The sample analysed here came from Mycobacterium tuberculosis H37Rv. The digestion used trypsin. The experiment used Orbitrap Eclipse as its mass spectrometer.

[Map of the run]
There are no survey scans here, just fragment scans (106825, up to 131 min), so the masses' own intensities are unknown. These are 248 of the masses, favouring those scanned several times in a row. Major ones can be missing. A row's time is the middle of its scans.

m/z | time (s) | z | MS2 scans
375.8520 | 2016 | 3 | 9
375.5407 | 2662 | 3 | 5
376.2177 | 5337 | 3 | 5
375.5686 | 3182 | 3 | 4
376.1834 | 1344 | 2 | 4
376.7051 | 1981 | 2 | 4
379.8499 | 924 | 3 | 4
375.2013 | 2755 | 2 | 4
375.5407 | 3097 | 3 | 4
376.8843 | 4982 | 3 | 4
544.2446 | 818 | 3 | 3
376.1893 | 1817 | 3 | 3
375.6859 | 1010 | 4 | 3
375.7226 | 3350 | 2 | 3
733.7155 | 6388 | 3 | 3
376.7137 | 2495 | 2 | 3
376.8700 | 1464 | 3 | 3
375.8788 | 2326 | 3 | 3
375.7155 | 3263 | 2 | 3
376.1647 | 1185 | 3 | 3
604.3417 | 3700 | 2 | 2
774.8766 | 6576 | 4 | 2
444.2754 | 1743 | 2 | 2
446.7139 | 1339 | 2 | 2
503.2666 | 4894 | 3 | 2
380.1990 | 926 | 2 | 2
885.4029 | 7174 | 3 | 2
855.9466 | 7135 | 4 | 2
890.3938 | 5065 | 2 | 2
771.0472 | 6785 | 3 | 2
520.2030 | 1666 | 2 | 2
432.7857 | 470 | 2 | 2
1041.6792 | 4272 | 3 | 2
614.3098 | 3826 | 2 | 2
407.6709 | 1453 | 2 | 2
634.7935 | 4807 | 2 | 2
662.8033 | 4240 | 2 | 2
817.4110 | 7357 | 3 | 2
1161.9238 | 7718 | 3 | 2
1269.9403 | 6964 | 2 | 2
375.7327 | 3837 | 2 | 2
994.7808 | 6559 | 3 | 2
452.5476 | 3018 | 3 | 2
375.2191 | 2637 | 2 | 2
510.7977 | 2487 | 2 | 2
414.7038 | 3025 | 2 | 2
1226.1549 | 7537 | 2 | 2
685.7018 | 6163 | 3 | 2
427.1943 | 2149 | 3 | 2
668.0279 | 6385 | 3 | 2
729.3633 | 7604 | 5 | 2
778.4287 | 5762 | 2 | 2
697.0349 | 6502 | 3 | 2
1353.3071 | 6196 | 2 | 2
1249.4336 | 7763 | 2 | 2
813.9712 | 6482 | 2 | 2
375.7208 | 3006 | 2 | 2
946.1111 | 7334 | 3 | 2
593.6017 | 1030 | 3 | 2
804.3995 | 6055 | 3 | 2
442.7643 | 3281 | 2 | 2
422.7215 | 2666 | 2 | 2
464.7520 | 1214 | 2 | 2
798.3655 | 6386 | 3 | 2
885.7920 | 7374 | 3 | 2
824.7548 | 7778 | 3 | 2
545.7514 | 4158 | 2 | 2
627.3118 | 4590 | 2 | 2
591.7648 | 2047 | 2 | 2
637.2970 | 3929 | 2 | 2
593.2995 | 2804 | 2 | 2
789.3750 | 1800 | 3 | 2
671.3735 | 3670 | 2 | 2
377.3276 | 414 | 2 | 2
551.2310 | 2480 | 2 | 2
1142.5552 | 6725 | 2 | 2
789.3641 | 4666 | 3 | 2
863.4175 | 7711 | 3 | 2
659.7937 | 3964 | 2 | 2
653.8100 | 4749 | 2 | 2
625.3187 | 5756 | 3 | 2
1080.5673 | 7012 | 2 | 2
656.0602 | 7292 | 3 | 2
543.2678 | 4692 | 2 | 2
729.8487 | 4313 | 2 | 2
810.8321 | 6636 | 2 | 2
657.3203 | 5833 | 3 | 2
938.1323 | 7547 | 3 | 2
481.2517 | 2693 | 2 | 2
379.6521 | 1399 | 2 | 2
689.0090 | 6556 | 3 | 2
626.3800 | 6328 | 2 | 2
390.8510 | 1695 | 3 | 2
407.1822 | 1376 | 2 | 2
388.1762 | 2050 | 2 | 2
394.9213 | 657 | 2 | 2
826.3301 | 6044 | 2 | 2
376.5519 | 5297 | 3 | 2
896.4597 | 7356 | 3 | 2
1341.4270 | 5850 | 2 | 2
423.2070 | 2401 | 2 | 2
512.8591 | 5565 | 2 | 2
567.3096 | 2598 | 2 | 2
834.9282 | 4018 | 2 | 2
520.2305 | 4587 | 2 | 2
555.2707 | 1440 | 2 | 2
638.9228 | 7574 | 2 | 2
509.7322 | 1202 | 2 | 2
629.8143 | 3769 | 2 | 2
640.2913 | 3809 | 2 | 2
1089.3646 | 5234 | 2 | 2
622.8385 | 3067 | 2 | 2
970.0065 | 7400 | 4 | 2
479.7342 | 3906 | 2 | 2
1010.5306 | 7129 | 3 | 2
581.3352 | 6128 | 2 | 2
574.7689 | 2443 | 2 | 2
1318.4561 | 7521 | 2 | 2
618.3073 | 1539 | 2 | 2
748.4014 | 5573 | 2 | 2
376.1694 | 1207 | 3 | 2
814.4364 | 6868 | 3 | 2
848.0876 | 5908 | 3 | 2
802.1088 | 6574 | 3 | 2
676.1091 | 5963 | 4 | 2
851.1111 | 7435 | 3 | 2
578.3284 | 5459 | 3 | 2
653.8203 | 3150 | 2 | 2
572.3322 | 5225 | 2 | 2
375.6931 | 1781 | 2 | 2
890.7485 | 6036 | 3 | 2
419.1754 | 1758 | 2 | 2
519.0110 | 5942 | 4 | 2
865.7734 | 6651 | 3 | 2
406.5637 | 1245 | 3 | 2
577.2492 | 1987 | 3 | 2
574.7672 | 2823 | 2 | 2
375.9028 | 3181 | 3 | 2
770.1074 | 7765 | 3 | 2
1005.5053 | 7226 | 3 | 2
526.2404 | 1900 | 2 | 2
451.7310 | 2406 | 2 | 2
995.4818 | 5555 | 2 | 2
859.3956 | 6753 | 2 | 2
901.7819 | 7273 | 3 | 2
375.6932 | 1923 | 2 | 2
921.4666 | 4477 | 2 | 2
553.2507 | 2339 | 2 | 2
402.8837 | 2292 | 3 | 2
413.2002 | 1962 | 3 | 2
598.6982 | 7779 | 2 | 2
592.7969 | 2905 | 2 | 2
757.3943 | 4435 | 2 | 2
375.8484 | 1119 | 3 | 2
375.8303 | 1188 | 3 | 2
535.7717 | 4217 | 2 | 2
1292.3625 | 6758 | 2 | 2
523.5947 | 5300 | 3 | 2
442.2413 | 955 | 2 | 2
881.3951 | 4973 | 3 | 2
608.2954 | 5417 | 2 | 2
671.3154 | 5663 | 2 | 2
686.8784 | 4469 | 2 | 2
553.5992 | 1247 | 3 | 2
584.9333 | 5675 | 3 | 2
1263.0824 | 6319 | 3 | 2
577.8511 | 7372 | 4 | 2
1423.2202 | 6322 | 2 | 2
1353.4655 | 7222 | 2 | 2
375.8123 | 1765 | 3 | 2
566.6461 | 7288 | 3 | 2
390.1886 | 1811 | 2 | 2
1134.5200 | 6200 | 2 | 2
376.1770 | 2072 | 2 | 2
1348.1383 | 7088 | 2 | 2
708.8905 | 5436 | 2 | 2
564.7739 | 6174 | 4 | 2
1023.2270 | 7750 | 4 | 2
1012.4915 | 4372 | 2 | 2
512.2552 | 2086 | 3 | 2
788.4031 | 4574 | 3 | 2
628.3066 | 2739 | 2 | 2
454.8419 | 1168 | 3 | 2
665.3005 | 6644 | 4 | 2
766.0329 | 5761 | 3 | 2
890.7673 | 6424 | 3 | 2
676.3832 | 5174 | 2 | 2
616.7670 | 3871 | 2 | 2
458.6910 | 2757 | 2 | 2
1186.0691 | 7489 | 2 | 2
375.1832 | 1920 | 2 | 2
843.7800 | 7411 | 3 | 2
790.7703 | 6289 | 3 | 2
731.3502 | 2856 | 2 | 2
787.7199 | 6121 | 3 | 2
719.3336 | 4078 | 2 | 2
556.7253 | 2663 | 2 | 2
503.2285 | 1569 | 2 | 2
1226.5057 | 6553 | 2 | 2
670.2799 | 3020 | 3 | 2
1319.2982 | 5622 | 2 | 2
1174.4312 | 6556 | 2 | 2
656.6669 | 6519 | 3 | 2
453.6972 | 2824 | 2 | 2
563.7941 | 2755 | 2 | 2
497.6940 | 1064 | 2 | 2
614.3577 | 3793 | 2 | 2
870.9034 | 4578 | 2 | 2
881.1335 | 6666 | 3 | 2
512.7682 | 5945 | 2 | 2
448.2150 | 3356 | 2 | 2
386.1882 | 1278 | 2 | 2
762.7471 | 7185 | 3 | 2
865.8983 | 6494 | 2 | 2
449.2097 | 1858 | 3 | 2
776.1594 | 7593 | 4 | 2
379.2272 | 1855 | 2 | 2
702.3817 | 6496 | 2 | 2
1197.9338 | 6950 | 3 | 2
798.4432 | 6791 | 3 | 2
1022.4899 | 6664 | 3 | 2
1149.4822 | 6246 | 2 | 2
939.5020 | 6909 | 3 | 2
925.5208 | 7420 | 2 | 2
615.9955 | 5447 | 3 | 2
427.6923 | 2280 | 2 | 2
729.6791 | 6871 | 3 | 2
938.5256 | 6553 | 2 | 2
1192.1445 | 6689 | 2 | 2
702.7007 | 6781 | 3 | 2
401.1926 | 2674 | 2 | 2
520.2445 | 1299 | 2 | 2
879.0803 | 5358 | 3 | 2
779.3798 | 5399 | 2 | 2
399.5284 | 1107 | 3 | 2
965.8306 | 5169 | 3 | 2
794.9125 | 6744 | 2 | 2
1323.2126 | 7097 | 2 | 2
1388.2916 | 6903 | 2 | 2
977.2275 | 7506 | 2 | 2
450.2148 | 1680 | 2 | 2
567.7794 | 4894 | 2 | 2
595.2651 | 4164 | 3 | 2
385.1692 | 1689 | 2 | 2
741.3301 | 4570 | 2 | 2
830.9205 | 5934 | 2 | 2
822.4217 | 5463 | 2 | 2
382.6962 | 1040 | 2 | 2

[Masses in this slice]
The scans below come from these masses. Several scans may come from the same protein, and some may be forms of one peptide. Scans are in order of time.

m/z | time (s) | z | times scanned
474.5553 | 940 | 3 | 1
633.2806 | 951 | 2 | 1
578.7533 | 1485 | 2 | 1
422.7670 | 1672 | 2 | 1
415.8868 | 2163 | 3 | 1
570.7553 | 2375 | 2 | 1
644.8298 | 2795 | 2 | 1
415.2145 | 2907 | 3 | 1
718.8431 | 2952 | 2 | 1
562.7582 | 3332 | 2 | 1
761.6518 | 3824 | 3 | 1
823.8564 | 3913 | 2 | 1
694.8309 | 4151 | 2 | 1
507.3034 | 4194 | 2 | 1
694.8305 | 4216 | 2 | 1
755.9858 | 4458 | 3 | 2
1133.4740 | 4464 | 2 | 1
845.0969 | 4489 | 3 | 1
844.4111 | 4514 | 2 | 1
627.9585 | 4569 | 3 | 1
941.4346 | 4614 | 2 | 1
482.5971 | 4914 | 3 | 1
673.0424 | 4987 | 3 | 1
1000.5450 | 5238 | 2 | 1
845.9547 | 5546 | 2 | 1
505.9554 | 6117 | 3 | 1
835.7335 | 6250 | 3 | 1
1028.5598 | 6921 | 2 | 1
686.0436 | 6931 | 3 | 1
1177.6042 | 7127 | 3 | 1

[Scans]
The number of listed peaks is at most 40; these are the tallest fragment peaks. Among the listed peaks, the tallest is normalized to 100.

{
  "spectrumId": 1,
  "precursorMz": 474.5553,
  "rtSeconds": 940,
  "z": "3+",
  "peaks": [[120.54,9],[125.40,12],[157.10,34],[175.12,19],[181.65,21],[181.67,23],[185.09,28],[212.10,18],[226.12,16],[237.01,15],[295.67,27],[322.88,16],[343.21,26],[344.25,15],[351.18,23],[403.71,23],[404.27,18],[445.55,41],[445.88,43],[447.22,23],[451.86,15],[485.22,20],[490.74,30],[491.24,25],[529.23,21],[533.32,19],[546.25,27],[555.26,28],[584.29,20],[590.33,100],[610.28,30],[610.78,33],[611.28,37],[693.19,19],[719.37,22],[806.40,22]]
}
Suggested sequence: SPQESSSEGETKR [0.99]
From: Uncharacterized protein Rv1155A (Rv1155A, A0A089QKZ7)
Interpreted peaks: 157.10 -> a2, 175.12 -> y1, 185.09 -> b2, 226.12 -> internal PQ, 295.67 -> y5(2+), 351.18 -> y6-H2O(2+), 403.71 -> y7(2+), 404.27 -> y3, 445.55 -> y12(3+), 445.88 -> y12(3+) isotope, 447.22 -> y8(2+), 490.74 -> y9(2+), 529.23 -> b5, 546.25 -> y10-H2O(2+), 555.26 -> y10(2+), 590.33 -> y5, 610.28 -> y11-H2O(2+), 610.78 -> y11-NH3(2+), 611.28 -> y11-NH3(2+) isotope, 719.37 -> y6, 806.40 -> y7

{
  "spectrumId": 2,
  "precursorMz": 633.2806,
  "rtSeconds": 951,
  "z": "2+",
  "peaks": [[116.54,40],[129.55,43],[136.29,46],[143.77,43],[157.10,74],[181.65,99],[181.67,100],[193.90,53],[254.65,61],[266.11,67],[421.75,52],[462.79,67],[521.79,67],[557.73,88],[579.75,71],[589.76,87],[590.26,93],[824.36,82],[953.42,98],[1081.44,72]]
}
Suggested sequence: SPQESSSEGETK [0.90]
From: Uncharacterized protein Rv1155A (Rv1155A, A0A089QKZ7)
Interpreted peaks: 157.10 -> a2, 589.76 -> y11(2+), 590.26 -> y11(2+) isotope, 824.36 -> y8, 953.42 -> y9

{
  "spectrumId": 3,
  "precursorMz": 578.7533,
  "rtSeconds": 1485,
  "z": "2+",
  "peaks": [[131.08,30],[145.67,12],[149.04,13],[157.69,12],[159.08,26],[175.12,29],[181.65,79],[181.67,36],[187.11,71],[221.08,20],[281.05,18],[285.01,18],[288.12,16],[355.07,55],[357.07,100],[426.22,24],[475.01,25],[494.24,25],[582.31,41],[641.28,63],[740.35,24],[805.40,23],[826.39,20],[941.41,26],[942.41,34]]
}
Suggested sequence: SAEEVM(ox)AM(ox)TR [0.99]
From: Glutamyl-tRNA(Gln) amidotransferase subunit A (gatA, P9WQA1)
Interpreted peaks: 131.08 -> a2, 159.08 -> b2, 175.12 -> y1, 288.12 -> b3, 494.24 -> y4, 641.28 -> y5, 740.35 -> y6

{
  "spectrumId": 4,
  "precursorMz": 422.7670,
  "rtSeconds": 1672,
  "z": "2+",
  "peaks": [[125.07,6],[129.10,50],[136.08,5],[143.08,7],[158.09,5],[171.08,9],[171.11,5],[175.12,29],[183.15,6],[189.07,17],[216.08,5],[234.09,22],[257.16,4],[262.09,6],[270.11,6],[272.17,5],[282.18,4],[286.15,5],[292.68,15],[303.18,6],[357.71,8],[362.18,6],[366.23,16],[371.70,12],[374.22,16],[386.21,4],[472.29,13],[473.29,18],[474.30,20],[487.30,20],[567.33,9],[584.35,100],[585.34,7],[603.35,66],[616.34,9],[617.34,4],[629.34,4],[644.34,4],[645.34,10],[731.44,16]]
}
Suggested sequence: IKETVVR [0.99]
From: ATPase BagA (bagA, P9WKX5)
Interpreted peaks: 158.09 -> y1-NH3, 175.12 -> y1, 257.16 -> y2-NH3, 357.71 -> y6-NH3(2+), 366.23 -> y6(2+), 474.30 -> y4, 585.34 -> y5-H2O, 603.35 -> y5, 731.44 -> y6

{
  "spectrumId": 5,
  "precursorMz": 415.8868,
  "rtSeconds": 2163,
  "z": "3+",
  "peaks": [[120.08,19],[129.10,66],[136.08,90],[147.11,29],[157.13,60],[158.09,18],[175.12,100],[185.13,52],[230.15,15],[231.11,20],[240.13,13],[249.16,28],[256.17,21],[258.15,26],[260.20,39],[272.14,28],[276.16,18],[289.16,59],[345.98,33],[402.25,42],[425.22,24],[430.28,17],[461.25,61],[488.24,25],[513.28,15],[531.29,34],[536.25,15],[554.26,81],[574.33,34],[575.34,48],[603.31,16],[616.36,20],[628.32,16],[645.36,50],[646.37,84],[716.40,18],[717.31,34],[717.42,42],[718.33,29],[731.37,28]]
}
Suggested sequence: TKEEINELNR [0.99]
Interpreted peaks: 158.09 -> y1-NH3, 175.12 -> y1, 230.15 -> b2, 272.14 -> y2-NH3, 289.16 -> y2, 402.25 -> y3, 488.24 -> b4, 513.28 -> y4-H2O, 531.29 -> y4, 628.32 -> y5-NH3

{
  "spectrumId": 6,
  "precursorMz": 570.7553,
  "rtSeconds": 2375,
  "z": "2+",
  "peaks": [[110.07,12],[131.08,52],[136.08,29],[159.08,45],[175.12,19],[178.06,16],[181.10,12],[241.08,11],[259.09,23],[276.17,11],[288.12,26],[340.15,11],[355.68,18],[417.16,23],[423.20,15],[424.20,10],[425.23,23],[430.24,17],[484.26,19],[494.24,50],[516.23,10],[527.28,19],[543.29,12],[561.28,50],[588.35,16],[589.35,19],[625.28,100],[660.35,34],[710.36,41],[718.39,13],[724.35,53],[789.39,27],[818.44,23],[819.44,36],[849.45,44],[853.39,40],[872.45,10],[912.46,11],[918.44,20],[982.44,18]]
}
Against scan 3, this peptide measures about 16.00 Da lighter. Shared peaks include that scan's b2, b3, y1 and y4. Shifted by that mass: scan 3's y5 to 625.28, y6 to 724.35.
Suggested sequence: SAEEVMAM(ox)TR [0.99]
From: Glutamyl-tRNA(Gln) amidotransferase subunit A (gatA, P9WQA1)
Interpreted peaks: 131.08 -> a2, 159.08 -> b2, 175.12 -> y1, 241.08 -> internal EE-H2O, 259.09 -> internal EE, 276.17 -> y2, 288.12 -> b3, 417.16 -> b4, 423.20 -> y3, 430.24 -> y4-CH4SO, 494.24 -> y4, 516.23 -> b5, 561.28 -> y5-CH4SO, 625.28 -> y5, 660.35 -> y6-CH4SO, 724.35 -> y6, 789.39 -> y7-CH4SO, 853.39 -> y7, 918.44 -> y8-CH4SO, 982.44 -> y8
Probable co-eluting peptide: SAGAHPYLTTPEHTAR (3+, m/z 570.29): 424.20 -> b5, 484.26 -> y4, 710.36 -> y6, 912.46 -> y8

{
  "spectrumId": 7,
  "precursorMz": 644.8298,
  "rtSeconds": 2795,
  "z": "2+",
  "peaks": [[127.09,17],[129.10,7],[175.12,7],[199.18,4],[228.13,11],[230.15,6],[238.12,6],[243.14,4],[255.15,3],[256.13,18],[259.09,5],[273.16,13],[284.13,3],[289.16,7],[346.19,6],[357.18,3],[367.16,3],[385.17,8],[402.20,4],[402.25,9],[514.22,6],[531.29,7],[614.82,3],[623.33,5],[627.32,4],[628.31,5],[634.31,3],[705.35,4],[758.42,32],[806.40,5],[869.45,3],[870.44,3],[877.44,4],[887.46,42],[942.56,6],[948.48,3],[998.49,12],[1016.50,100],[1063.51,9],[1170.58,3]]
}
Relative to scan 5, the neutral mass is about 43.01 Da heavier. Shared peaks include scan 5's y1, y2, y3 and y4. Moved by the same mass: that scan's b2 to 273.16.
Suggested sequence: TK(carb)EEINELNR [0.90]
Interpreted peaks: 175.12 -> y1, 228.13 -> internal IN, 243.14 -> internal EI, 255.15 -> b2-H2O, 256.13 -> b2-NH3, 259.09 -> internal EE, 273.16 -> b2, 289.16 -> y2, 357.18 -> internal EIN, 385.17 -> b3-NH3, 402.20 -> b3, 402.25 -> y3, 514.22 -> b4-NH3, 531.29 -> y4, 627.32 -> y5-H2O, 628.31 -> y5-NH3, 758.42 -> y6, 869.45 -> y7-H2O, 870.44 -> y7-NH3, 887.46 -> y7, 998.49 -> y8-H2O, 1016.50 -> y8, 1170.58 -> y9-NH3

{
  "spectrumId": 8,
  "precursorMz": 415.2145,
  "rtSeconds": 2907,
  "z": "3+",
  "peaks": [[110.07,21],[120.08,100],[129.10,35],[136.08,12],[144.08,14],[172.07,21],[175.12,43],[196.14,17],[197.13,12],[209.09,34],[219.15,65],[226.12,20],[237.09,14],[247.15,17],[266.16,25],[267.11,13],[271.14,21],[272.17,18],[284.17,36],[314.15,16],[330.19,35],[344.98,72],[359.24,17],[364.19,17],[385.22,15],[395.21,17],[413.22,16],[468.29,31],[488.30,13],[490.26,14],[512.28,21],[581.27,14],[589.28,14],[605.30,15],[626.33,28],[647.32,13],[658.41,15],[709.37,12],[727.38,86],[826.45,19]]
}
Suggested sequence: not identified
Some peaks fit a peptide that may have been co-isolated: NGVFVTNVEHK (3+, m/z 415.22): 172.07 -> b2, 271.14 -> b3, 284.17 -> y2, 413.22 -> y3, 512.28 -> y4, 626.33 -> y5, 727.38 -> y6, 826.45 -> y7

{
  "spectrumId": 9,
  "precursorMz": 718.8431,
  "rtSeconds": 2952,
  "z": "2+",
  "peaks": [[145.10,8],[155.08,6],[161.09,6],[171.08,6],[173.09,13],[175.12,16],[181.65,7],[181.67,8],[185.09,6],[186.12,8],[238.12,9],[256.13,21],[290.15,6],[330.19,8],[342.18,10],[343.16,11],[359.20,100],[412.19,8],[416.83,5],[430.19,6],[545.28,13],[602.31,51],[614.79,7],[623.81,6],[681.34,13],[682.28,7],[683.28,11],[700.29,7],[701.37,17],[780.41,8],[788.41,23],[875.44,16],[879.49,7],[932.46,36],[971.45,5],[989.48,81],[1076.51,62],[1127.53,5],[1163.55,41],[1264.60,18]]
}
Suggested sequence: ATTSSGGSSVGWPSR [0.99]
From: ATPase BagA (bagA, P9WKX5)
Interpreted peaks: 145.10 -> a2, 155.08 -> b2-H2O, 173.09 -> b2, 175.12 -> y1, 185.09 -> internal PS, 256.13 -> b3-H2O, 342.18 -> y3-NH3, 343.16 -> b4-H2O, 359.20 -> y3, 430.19 -> b5-H2O, 545.28 -> y4, 602.31 -> y5, 788.41 -> y7, 875.44 -> y8, 932.46 -> y9, 989.48 -> y10, 1076.51 -> y11, 1163.55 -> y12, 1264.60 -> y13

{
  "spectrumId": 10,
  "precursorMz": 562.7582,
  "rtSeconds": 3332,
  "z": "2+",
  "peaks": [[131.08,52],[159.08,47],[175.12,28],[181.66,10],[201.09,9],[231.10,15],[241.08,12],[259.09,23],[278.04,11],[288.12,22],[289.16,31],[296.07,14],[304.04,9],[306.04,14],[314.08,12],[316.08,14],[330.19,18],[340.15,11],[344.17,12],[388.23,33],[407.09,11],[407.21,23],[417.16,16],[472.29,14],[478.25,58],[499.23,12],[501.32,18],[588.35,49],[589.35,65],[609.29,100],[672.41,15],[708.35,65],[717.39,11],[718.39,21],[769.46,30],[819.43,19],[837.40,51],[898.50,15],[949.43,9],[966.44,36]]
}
Against scan 6, this peptide measures about 15.99 Da lighter. The peaks in common include scan 6's b2, b3, b4 and y1. Shifted by that mass: that scan's y3 to 407.21, y4 to 478.25, y5 to 609.29, y6 to 708.35, y7 to 837.40.
Suggested sequence: SAEEVMAMTR [0.99]
From: Glutamyl-tRNA(Gln) amidotransferase subunit A (gatA, P9WQA1)
Interpreted peaks: 131.08 -> a2, 159.08 -> b2, 175.12 -> y1, 201.09 -> internal AE, 231.10 -> internal EE-CO, 241.08 -> internal EE-H2O, 259.09 -> internal EE, 288.12 -> b3, 407.21 -> y3, 417.16 -> b4, 478.25 -> y4, 609.29 -> y5, 708.35 -> y6, 837.40 -> y7, 966.44 -> y8

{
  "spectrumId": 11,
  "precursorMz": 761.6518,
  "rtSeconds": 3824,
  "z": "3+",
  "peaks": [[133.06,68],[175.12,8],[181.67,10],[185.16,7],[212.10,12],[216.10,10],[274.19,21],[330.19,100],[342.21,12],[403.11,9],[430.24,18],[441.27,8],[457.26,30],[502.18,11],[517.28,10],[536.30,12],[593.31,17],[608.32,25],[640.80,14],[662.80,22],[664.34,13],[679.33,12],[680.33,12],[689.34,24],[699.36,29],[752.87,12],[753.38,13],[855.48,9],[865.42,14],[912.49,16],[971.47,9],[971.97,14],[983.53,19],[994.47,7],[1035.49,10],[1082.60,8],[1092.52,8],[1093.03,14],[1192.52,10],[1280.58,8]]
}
Suggested sequence: TNMDEFAM(ox)GSSTENSAYGPTR at M+1 [0.45] or TNM(ox)DEFAMGSSTENSAYGPTR at M+1 [0.40]
Same sequence; the site is what is uncertain.
From: Glutamyl-tRNA(Gln) amidotransferase subunit A (gatA, P9WQA1)
Interpreted peaks for the leading candidate: 175.12 -> y1, 216.10 -> b2, 430.24 -> y4, 593.31 -> y5, 664.34 -> y6, 865.42 -> y8, 994.47 -> y9

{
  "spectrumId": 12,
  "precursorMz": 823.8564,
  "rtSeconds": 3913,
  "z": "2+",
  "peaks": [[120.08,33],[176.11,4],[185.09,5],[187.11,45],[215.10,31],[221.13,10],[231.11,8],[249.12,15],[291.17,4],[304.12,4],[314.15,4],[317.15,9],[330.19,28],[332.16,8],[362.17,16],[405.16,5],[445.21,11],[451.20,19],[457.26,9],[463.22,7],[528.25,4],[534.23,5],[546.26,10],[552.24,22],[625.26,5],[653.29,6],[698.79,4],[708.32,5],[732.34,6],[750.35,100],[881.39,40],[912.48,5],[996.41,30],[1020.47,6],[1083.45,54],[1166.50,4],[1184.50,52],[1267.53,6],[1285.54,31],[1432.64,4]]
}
Suggested sequence: DVFTTSDMPTTC(cam)GSK [0.99]
From: Glutamyl-tRNA(Gln) amidotransferase subunit A (gatA, P9WQA1)
Interpreted peaks: 120.08 -> immonium F, 187.11 -> a2, 215.10 -> b2, 221.13 -> internal FT-CO, 231.11 -> internal FT-H2O, 249.12 -> internal FT, 291.17 -> y3, 304.12 -> internal TSD, 362.17 -> b3, 405.16 -> internal TTSD, 445.21 -> b4-H2O, 451.20 -> y4, 463.22 -> b4, 546.26 -> b5-H2O, 552.24 -> y5, 653.29 -> y6, 732.34 -> y7-H2O, 750.35 -> y7, 881.39 -> y8, 996.41 -> y9, 1083.45 -> y10, 1184.50 -> y11, 1267.53 -> y12-H2O, 1285.54 -> y12

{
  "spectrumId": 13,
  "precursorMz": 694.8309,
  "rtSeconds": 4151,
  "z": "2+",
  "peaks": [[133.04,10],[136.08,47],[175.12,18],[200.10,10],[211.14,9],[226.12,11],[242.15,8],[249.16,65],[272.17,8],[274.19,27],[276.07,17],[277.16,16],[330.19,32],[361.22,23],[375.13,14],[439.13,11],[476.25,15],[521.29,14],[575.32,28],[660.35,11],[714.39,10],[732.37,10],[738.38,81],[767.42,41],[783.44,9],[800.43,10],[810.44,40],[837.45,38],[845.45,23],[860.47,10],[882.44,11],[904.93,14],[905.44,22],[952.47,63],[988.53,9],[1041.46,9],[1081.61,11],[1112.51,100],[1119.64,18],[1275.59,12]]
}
Suggested sequence: LYC(cam)DVYVDSVR [0.99]
From: UPF0336 protein Rv0635 (Rv0635, P9WFK1)
Interpreted peaks: 133.04 -> immonium C(cam), 136.08 -> immonium Y, 175.12 -> y1, 249.16 -> a2, 274.19 -> y2, 276.07 -> internal C(cam)D, 277.16 -> b2, 361.22 -> y3, 375.13 -> internal C(cam)DV, 439.13 -> internal YC(cam)D, 476.25 -> y4, 575.32 -> y5, 738.38 -> y6, 837.45 -> y7, 952.47 -> y8, 1112.51 -> y9

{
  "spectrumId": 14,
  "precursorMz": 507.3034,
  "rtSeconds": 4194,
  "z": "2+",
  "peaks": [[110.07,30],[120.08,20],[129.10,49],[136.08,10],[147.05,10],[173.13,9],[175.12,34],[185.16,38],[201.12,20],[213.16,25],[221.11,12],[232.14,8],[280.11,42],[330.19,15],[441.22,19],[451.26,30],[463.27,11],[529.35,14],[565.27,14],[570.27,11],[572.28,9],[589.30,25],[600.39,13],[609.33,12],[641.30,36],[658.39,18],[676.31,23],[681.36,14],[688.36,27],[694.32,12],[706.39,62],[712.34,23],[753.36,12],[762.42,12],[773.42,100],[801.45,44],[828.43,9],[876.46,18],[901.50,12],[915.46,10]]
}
Suggested sequence: VLLVEVEGR [0.99]
From: ATPase BagA (bagA, P9WKX5)
Interpreted peaks: 175.12 -> y1, 185.16 -> a2, 213.16 -> b2, 232.14 -> y2, 589.30 -> y5, 688.36 -> y6, 801.45 -> y7
Probable co-eluting peptide: EALHDQLAAEHER (3+, m/z 506.91): 441.22 -> y3, 641.30 -> y5, 694.32 -> b6, 712.34 -> y6

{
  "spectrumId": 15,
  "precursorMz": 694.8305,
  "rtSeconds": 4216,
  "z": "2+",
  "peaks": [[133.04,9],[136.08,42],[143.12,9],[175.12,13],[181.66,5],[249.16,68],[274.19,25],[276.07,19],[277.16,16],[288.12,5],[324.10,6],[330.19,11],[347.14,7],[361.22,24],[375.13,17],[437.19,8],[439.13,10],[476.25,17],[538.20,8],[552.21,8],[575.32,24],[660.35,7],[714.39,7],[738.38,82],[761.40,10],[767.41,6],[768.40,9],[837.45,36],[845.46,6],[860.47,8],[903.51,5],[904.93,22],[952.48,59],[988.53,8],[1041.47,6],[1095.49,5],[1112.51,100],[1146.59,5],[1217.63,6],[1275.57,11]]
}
Same precursor as scan 13. The peaks in common include that scan's y2, y3, y4, y5, y6, y7, y8 and y9.
Suggested sequence: LYC(cam)DVYVDSVR [0.99]
From: UPF0336 protein Rv0635 (Rv0635, P9WFK1)
Interpreted peaks: 133.04 -> immonium C(cam), 136.08 -> immonium Y, 175.12 -> y1, 249.16 -> a2, 274.19 -> y2, 276.07 -> internal C(cam)D, 277.16 -> b2, 324.10 -> internal YC(cam), 361.22 -> y3, 375.13 -> internal C(cam)DV, 437.19 -> b3, 439.13 -> internal YC(cam)D, 476.25 -> y4, 538.20 -> internal YC(cam)DV, 552.21 -> b4, 575.32 -> y5, 738.38 -> y6, 837.45 -> y7, 952.48 -> y8, 1095.49 -> y9-NH3, 1112.51 -> y9, 1275.57 -> y10

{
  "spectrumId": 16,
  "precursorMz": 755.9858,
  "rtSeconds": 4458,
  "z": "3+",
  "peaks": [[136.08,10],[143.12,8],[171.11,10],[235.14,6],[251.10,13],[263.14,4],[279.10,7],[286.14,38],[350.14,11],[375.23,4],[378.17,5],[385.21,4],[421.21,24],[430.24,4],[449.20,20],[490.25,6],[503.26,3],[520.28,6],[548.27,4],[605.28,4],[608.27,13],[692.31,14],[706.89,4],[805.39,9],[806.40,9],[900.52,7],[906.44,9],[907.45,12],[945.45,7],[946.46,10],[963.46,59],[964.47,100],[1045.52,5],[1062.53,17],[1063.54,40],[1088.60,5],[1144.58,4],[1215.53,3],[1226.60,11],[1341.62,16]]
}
Suggested sequence: TNMDEFAMGSSTENSAYGPTR [0.60]
From: Glutamyl-tRNA(Gln) amidotransferase subunit A (gatA, P9WQA1), if the peptide is right
Interpreted peaks: 136.08 -> immonium Y, 430.24 -> y4
Probable co-eluting peptide: VADYVGTLSDDVEK (2+, m/z 755.87): 171.11 -> b2, 286.14 -> b3, 375.23 -> y3, 449.20 -> b4, 490.25 -> y4, 548.27 -> b5, 692.31 -> y6, 805.39 -> y7, 906.44 -> y8, 963.46 -> y9, 1062.53 -> y10

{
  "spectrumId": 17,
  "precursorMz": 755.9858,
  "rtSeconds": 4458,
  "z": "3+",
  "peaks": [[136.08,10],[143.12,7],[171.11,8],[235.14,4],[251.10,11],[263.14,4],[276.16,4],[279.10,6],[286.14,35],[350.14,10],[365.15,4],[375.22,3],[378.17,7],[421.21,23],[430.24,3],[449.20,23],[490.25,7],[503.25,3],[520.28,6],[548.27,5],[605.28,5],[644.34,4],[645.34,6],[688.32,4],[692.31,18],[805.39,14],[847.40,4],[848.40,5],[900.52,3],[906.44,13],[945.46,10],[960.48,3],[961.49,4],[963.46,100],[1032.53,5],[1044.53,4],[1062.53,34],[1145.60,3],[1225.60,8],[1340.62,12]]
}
Suggested sequence: TNMDEFAMGSSTENSAYGPTR [0.60]
From: Glutamyl-tRNA(Gln) amidotransferase subunit A (gatA, P9WQA1), if the peptide is right
Interpreted peaks: 136.08 -> immonium Y, 430.24 -> y4, 847.40 -> y8-H2O, 848.40 -> y8-NH3
Probable co-eluting peptide: VADYVGTLSDDVEK (2+, m/z 755.87): 171.11 -> b2, 276.16 -> y2, 286.14 -> b3, 375.22 -> y3, 449.20 -> b4, 490.25 -> y4, 548.27 -> b5, 605.28 -> y5, 692.31 -> y6, 805.39 -> y7, 906.44 -> y8, 963.46 -> y9, 1062.53 -> y10, 1225.60 -> y11, 1340.62 -> y12

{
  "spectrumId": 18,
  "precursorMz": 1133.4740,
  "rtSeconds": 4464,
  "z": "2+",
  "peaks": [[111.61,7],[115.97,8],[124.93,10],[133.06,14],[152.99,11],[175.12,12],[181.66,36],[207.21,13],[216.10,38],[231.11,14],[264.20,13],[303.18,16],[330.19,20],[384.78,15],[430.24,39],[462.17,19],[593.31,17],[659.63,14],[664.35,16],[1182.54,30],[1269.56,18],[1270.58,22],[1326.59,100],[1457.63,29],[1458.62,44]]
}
Suggested sequence: TNMDEFAMGSSTENSAYGPTR [0.99]
From: Glutamyl-tRNA(Gln) amidotransferase subunit A (gatA, P9WQA1)
Interpreted peaks: 175.12 -> y1, 216.10 -> b2, 430.24 -> y4, 462.17 -> b4, 593.31 -> y5, 664.35 -> y6, 1182.54 -> y11, 1269.56 -> y12, 1326.59 -> y13, 1457.63 -> y14, 1458.62 -> y14 isotope

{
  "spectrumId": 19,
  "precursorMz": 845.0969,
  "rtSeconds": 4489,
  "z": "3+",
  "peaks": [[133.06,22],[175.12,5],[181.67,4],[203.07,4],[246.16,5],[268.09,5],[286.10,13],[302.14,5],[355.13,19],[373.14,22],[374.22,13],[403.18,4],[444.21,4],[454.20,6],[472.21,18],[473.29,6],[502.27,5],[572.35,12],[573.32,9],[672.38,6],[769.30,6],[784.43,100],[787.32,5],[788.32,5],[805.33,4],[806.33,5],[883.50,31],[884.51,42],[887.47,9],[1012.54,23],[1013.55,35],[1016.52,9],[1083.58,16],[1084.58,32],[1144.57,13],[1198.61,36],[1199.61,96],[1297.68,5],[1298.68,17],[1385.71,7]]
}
Suggested sequence: VIAGHDPRDSTSVDAEVPDVVGAAR [0.90]
From: Glutamyl-tRNA(Gln) amidotransferase subunit A (gatA, P9WQA1)
Interpreted peaks: 175.12 -> y1, 246.16 -> y2, 302.14 -> internal SVD, 374.22 -> y4, 403.18 -> internal TSVD, 473.29 -> y5, 572.35 -> y6, 784.43 -> y8, 883.50 -> y9, 1012.54 -> y10, 1083.58 -> y11, 1144.57 -> b23(2+), 1198.61 -> y12, 1297.68 -> y13

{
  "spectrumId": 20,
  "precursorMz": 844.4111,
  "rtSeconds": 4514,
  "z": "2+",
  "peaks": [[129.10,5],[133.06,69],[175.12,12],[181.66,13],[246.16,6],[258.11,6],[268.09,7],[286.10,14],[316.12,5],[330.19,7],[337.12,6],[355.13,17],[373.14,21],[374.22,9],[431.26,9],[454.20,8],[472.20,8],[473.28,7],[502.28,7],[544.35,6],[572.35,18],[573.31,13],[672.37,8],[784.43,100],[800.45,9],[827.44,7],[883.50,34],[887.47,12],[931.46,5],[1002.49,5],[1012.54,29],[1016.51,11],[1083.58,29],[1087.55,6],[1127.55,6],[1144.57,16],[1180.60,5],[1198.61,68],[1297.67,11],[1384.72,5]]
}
Against scan 19, this peptide measures about 845.46 Da lighter. Shared peaks include scan 19's y5, y6, y8, y9, y10, y11, y12 and y13.
Suggested sequence: DSTSVDAEVPDVVGAAR [0.99]
From: Glutamyl-tRNA(Gln) amidotransferase subunit A (gatA, P9WQA1)
Interpreted peaks: 175.12 -> y1, 246.16 -> y2, 286.10 -> b3-H2O, 316.12 -> internal DAE, 373.14 -> b4-H2O, 374.22 -> y4, 472.20 -> b5-H2O, 473.28 -> y5, 572.35 -> y6, 784.43 -> y8, 883.50 -> y9, 1012.54 -> y10, 1083.58 -> y11, 1180.60 -> y12-H2O, 1198.61 -> y12, 1297.67 -> y13

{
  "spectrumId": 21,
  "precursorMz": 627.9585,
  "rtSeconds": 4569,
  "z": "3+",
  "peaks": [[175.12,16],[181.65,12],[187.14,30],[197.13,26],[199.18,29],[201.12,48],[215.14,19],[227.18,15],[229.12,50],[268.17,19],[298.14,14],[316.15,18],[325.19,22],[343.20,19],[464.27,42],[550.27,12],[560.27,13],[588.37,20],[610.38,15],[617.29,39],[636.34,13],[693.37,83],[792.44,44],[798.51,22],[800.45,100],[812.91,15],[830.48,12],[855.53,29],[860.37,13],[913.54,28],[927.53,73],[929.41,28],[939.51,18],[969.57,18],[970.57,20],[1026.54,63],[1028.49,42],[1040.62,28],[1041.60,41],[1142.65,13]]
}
Suggested sequence: YGLVAC(cam)ASSLDQGGPC(cam)AR [0.60]
From: Glutamyl-tRNA(Gln) amidotransferase subunit A (gatA, P9WQA1), if the peptide is right
Interpreted peaks: 175.12 -> y1, 560.27 -> y5, 617.29 -> y6, 860.37 -> y8
Probable co-eluting peptide: VESFVGYVAQR (2+, m/z 627.83): 229.12 -> b2, 316.15 -> b3, 636.34 -> y5, 693.37 -> y6, 792.44 -> y7, 939.51 -> y8, 1026.54 -> y9

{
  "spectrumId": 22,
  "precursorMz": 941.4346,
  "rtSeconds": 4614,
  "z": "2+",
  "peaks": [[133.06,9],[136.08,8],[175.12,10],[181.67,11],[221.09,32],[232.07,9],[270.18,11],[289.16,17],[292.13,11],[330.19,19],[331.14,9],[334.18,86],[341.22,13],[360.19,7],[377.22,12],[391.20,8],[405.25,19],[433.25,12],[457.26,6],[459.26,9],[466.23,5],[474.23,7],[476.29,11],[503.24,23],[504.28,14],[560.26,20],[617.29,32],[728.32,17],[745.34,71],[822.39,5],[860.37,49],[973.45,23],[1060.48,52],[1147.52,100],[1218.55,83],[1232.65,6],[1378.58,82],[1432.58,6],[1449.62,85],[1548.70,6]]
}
Suggested sequence: YGLVAC(cam)ASSLDQGGPC(cam)AR [0.99]
From: Glutamyl-tRNA(Gln) amidotransferase subunit A (gatA, P9WQA1)
Interpreted peaks: 136.08 -> immonium Y, 175.12 -> y1, 221.09 -> b2, 232.07 -> internal AC(cam), 270.18 -> internal GLV, 331.14 -> internal VAC(cam), 334.18 -> b3, 341.22 -> internal GLVA, 405.25 -> a4, 433.25 -> b4, 476.29 -> a5, 503.24 -> y4, 504.28 -> b5, 560.26 -> y5, 617.29 -> y6, 745.34 -> y7, 822.39 -> b8, 860.37 -> y8, 973.45 -> y9, 1060.48 -> y10, 1147.52 -> y11, 1218.55 -> y12, 1378.58 -> y13, 1432.58 -> y14-NH3, 1449.62 -> y14, 1548.70 -> y15

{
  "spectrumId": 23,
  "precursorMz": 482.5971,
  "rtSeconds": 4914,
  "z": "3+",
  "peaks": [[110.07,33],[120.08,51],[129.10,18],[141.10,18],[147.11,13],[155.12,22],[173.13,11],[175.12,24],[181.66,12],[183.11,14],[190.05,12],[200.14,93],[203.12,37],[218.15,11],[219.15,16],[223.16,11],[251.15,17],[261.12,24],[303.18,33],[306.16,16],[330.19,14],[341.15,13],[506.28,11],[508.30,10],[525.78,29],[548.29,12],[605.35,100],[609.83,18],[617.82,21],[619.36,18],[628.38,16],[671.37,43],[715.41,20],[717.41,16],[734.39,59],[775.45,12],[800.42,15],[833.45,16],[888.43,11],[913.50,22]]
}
Suggested sequence: NIPAHLEPQDLAK [0.99]
From: ATPase BagA (bagA, P9WKX5)
Interpreted peaks: 110.07 -> immonium H, 129.10 -> y1-H2O, 147.11 -> y1, 200.14 -> a2, 218.15 -> y2, 306.16 -> internal PAH, 341.15 -> internal PQD, 525.78 -> y9(2+), 548.29 -> internal PAHLE, 609.83 -> y11(2+), 671.37 -> y6, 800.42 -> y7, 913.50 -> y8
Probable co-eluting peptide: MVDLMISR (2+, m/z 482.75): 175.12 -> y1, 506.28 -> y4, 619.36 -> y5, 734.39 -> y6, 833.45 -> y7

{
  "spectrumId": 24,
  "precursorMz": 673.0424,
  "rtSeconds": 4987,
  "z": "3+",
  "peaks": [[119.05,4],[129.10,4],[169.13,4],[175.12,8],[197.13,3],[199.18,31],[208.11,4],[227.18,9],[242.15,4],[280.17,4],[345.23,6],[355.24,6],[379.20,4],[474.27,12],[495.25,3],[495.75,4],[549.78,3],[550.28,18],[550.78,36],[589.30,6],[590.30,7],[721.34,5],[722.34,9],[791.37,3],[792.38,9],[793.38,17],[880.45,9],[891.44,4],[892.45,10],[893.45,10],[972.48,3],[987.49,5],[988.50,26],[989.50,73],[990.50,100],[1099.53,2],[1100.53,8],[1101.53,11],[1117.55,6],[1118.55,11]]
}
Suggested sequence: QPAALTATVGVKPTYGTVSR [0.60]
From: Glutamyl-tRNA(Gln) amidotransferase subunit A (gatA, P9WQA1), if the peptide is right
Interpreted peaks: 175.12 -> y1, 208.11 -> b2-H2O, 880.45 -> y8

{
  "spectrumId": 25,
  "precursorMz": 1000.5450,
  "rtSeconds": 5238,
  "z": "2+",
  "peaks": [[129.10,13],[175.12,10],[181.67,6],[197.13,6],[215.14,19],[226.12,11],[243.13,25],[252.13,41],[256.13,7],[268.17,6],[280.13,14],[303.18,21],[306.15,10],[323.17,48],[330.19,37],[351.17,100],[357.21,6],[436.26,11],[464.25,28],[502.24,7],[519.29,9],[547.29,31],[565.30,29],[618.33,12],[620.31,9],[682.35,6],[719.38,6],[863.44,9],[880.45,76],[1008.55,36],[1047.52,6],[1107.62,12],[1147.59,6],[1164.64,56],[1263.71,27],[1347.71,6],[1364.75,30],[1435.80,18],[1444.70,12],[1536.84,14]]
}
Suggested sequence: (pyro)-QPAALTATVGVKPTYGTVSR [0.99]
From: Glutamyl-tRNA(Gln) amidotransferase subunit A (gatA, P9WQA1)
Interpreted peaks: 175.12 -> y1, 197.13 -> internal LT-H2O, 215.14 -> internal LT, 252.13 -> a3, 280.13 -> b3, 323.17 -> a4, 351.17 -> b4, 357.21 -> internal AALT, 436.26 -> a5, 464.25 -> b5, 519.29 -> y5, 547.29 -> b6-H2O, 565.30 -> b6, 618.33 -> b7-H2O, 682.35 -> y6, 719.38 -> b8-H2O, 880.45 -> y8, 1008.55 -> y9, 1107.62 -> y10, 1164.64 -> y11, 1263.71 -> y12, 1364.75 -> y13, 1435.80 -> y14, 1536.84 -> y15

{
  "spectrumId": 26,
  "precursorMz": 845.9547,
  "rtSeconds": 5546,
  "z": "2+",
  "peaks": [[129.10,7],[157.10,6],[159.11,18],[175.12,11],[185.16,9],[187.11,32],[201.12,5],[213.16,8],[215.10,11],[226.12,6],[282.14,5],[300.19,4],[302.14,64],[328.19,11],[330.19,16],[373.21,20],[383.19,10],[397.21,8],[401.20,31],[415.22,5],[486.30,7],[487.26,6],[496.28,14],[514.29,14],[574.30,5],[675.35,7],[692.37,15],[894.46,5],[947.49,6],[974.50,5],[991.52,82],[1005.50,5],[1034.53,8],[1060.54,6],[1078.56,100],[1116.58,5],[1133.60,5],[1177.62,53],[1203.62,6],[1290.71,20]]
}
Suggested sequence: SVDVLVSPTTPTTAFR [0.99]
From: Glutamyl-tRNA(Gln) amidotransferase subunit A (gatA, P9WQA1)
Interpreted peaks: 159.11 -> a2, 175.12 -> y1, 185.16 -> internal VL-CO, 187.11 -> b2, 213.16 -> internal VL, 215.10 -> internal VD, 300.19 -> internal LVS, 302.14 -> b3, 328.19 -> internal DVL, 373.21 -> a4, 383.19 -> b4-H2O, 397.21 -> internal PTTP, 401.20 -> b4, 486.30 -> a5, 487.26 -> y9-H2O(2+), 496.28 -> b5-H2O, 514.29 -> b5, 675.35 -> y6-NH3, 692.37 -> y6, 894.46 -> y8, 974.50 -> y9-NH3, 991.52 -> y9, 1060.54 -> y10-H2O, 1078.56 -> y10, 1177.62 -> y11, 1290.71 -> y12

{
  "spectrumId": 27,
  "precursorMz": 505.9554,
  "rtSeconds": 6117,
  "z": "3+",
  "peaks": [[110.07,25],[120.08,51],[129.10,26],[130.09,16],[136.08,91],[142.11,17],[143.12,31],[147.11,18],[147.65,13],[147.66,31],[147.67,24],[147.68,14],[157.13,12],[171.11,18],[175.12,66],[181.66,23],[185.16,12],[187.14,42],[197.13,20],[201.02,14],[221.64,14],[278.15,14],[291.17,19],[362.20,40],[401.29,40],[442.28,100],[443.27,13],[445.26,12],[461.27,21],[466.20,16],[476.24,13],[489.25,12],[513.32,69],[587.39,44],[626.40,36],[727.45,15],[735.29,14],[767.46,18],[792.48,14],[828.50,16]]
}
Suggested sequence: IGAVEFATTIAPGLR [0.99]
From: ATPase BagA (bagA, P9WKX5)
Interpreted peaks: 120.08 -> immonium F, 143.12 -> a2, 171.11 -> b2, 175.12 -> y1, 221.64 -> y4(2+), 442.28 -> y4, 513.32 -> y5, 626.40 -> y6, 727.45 -> y7, 828.50 -> y8

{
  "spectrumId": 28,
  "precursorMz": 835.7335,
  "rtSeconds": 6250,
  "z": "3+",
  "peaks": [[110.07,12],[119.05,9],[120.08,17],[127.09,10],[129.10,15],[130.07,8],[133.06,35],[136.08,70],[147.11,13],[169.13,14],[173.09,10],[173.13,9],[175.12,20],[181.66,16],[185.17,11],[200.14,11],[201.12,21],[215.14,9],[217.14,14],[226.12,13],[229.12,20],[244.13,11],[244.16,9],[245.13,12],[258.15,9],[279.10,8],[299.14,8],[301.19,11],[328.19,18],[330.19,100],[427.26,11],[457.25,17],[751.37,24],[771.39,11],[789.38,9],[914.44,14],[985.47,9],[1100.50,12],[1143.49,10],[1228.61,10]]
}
Suggested sequence: IMIGTYALSAGYYDAYYNQAQK at M+1 [0.90]
From: Glutamyl-tRNA(Gln) amidotransferase subunit A (gatA, P9WQA1)
Interpreted peaks: 129.10 -> y1-H2O, 136.08 -> immonium Y, 147.11 -> y1, 217.14 -> a2, 245.13 -> b2, 258.15 -> y2-NH3, 751.37 -> y6, 914.44 -> y7, 985.47 -> y8, 1100.50 -> y9

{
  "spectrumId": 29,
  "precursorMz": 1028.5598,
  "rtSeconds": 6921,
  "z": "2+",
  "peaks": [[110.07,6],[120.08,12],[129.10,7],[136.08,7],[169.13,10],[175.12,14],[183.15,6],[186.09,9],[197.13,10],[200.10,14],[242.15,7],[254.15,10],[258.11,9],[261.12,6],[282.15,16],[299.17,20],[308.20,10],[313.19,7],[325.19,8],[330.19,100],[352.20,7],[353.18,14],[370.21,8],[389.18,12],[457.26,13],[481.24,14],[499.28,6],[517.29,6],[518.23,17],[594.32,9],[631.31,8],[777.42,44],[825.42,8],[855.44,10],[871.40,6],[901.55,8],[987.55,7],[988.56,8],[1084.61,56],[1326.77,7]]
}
Suggested sequence: QGIAQLFDVPPLPYQELK [0.90]
From: ATPase BagA (bagA, P9WKX5)
Interpreted peaks: 120.08 -> immonium F, 129.10 -> y1-H2O, 136.08 -> immonium Y, 169.13 -> internal VP-CO, 186.09 -> b2, 197.13 -> internal VP, 200.10 -> internal AQ, 242.15 -> internal QL, 258.11 -> internal QE, 261.12 -> internal PY, 282.15 -> b3-NH3, 299.17 -> b3, 308.20 -> internal PPL, 313.19 -> internal IAQ, 352.20 -> b4-H2O, 353.18 -> b4-NH3, 370.21 -> b4, 389.18 -> internal PYQ, 481.24 -> b5-NH3, 518.23 -> internal PYQE, 594.32 -> b6-NH3, 631.31 -> internal PYQEL, 777.42 -> y6, 855.44 -> b8-H2O, 987.55 -> y8, 988.56 -> y8 isotope, 1084.61 -> y9

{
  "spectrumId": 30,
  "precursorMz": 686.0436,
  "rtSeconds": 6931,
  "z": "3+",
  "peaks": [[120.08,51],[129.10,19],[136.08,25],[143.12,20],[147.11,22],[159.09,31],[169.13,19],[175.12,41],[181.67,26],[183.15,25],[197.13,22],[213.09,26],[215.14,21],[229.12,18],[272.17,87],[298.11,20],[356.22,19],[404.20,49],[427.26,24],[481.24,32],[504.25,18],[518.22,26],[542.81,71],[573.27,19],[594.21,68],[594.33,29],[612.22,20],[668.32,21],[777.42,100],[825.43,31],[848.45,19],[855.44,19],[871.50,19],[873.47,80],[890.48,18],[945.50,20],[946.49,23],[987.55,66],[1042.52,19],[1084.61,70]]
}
The same neutral mass as scan 29, in a different charge state and at about the same time. Shared peaks include scan 29's y6, y8 and y9.
Suggested sequence: QGIAQLFDVPPLPYQELK [0.90]
From: ATPase BagA (bagA, P9WKX5)
Interpreted peaks: 120.08 -> immonium F, 129.10 -> y1-H2O, 136.08 -> immonium Y, 147.11 -> y1, 169.13 -> internal VP-CO, 197.13 -> internal VP, 481.24 -> b5-NH3, 518.22 -> internal PYQE, 542.81 -> y9(2+), 594.33 -> b6-NH3, 777.42 -> y6, 855.44 -> b8-H2O, 873.47 -> y7-NH3, 987.55 -> y8, 1084.61 -> y9

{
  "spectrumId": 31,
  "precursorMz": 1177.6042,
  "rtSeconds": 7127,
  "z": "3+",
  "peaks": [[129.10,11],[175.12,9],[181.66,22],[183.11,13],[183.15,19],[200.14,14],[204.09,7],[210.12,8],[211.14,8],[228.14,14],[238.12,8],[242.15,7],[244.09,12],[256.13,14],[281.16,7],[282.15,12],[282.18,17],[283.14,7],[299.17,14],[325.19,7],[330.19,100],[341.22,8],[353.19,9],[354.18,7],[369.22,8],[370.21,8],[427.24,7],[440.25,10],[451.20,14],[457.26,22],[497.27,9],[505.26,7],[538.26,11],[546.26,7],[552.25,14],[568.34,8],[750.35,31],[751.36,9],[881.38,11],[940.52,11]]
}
Suggested sequence: QVAAGEPLPSALAGVPLALKDVFTTSDMPTTC(cam)GSK at M+1 [0.60]
From: Glutamyl-tRNA(Gln) amidotransferase subunit A (gatA, P9WQA1), if the peptide is right
Interpreted peaks: 129.10 -> y1-H2O, 200.14 -> a2, 210.12 -> b2-H2O, 228.14 -> b2, 238.12 -> internal PSA-H2O, 242.15 -> internal VAA, 256.13 -> internal PSA, 281.16 -> b3-H2O, 282.15 -> b3-NH3, 282.18 -> internal PLA, 299.17 -> b3, 325.19 -> internal AGVP, 341.22 -> internal LAGV, 353.19 -> b4-NH3, 369.22 -> internal LPSA, 370.21 -> b4, 427.24 -> b5, 440.25 -> internal PSALA, 451.20 -> y4, 497.27 -> internal PSALAG, 538.26 -> b6-H2O, 552.25 -> y5, 750.35 -> y7, 881.38 -> y8

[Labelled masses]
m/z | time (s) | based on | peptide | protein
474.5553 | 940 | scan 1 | SPQESSSEGETKR | Rv1155A
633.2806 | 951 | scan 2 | SPQESSSEGETK | Rv1155A
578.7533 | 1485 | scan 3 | SAEEVM(ox)AM(ox)TR | gatA
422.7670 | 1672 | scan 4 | IKETVVR | bagA
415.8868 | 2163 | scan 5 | TKEEINELNR | -
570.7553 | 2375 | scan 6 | SAEEVMAM(ox)TR | gatA
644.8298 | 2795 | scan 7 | TK(carb)EEINELNR | -
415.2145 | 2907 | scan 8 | unknown | -
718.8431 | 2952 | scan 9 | ATTSSGGSSVGWPSR | bagA
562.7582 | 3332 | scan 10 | SAEEVMAMTR | gatA
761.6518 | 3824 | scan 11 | TNMDEFAM(ox)GSSTENSAYGPTR at M+1 (site uncertain) | gatA
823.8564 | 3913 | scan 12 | DVFTTSDMPTTC(cam)GSK | gatA
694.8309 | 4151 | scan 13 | LYC(cam)DVYVDSVR | Rv0635
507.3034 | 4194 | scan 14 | VLLVEVEGR | bagA
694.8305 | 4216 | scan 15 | LYC(cam)DVYVDSVR | Rv0635
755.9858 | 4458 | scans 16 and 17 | TNMDEFAMGSSTENSAYGPTR (uncertain) | gatA, if the peptide is right
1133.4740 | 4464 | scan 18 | TNMDEFAMGSSTENSAYGPTR | gatA
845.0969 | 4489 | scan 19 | VIAGHDPRDSTSVDAEVPDVVGAAR | gatA
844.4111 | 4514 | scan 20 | DSTSVDAEVPDVVGAAR | gatA
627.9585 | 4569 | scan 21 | YGLVAC(cam)ASSLDQGGPC(cam)AR (uncertain) | gatA, if the peptide is right
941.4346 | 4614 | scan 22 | YGLVAC(cam)ASSLDQGGPC(cam)AR | gatA
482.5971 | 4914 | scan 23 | NIPAHLEPQDLAK | bagA
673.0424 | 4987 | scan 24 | QPAALTATVGVKPTYGTVSR (uncertain) | gatA, if the peptide is right
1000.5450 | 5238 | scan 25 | (pyro)-QPAALTATVGVKPTYGTVSR | gatA
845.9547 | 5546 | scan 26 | SVDVLVSPTTPTTAFR | gatA
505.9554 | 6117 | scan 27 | IGAVEFATTIAPGLR | bagA
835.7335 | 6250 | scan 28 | IMIGTYALSAGYYDAYYNQAQK at M+1 | gatA
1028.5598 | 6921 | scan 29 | QGIAQLFDVPPLPYQELK | bagA
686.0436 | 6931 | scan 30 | QGIAQLFDVPPLPYQELK | bagA
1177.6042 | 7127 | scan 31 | QVAAGEPLPSALAGVPLALKDVFTTSDMPTTC(cam)GSK at M+1 (uncertain) | gatA, if the peptide is right

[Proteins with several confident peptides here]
- Scans 1 and 2: 2 peptides of Uncharacterized protein Rv1155A (Rv1155A, A0A089QKZ7). These scans cover residues 6-18 of its 62 residues.
- Scans 3, 6, 10, 11, 12, 18, 19, 20, 22, 25, 26 and 28: 9 peptides of Glutamyl-tRNA(Gln) amidotransferase subunit A (gatA, P9WQA1). These scans cover residues 82-96, 124-144, 183-220, 231-255, 347-356, 368-389 and 404-419 of its 494 residues. Scans 16, 17, 21, 24 and 31 may belong here too.
- Scans 4, 9, 14, 23, 27, 29 and 30: 6 peptides of ATPase BagA (bagA, P9WKX5). These scans cover residues 3-17, 52-78, 119-133, 141-147 and 242-254 of its 340 residues.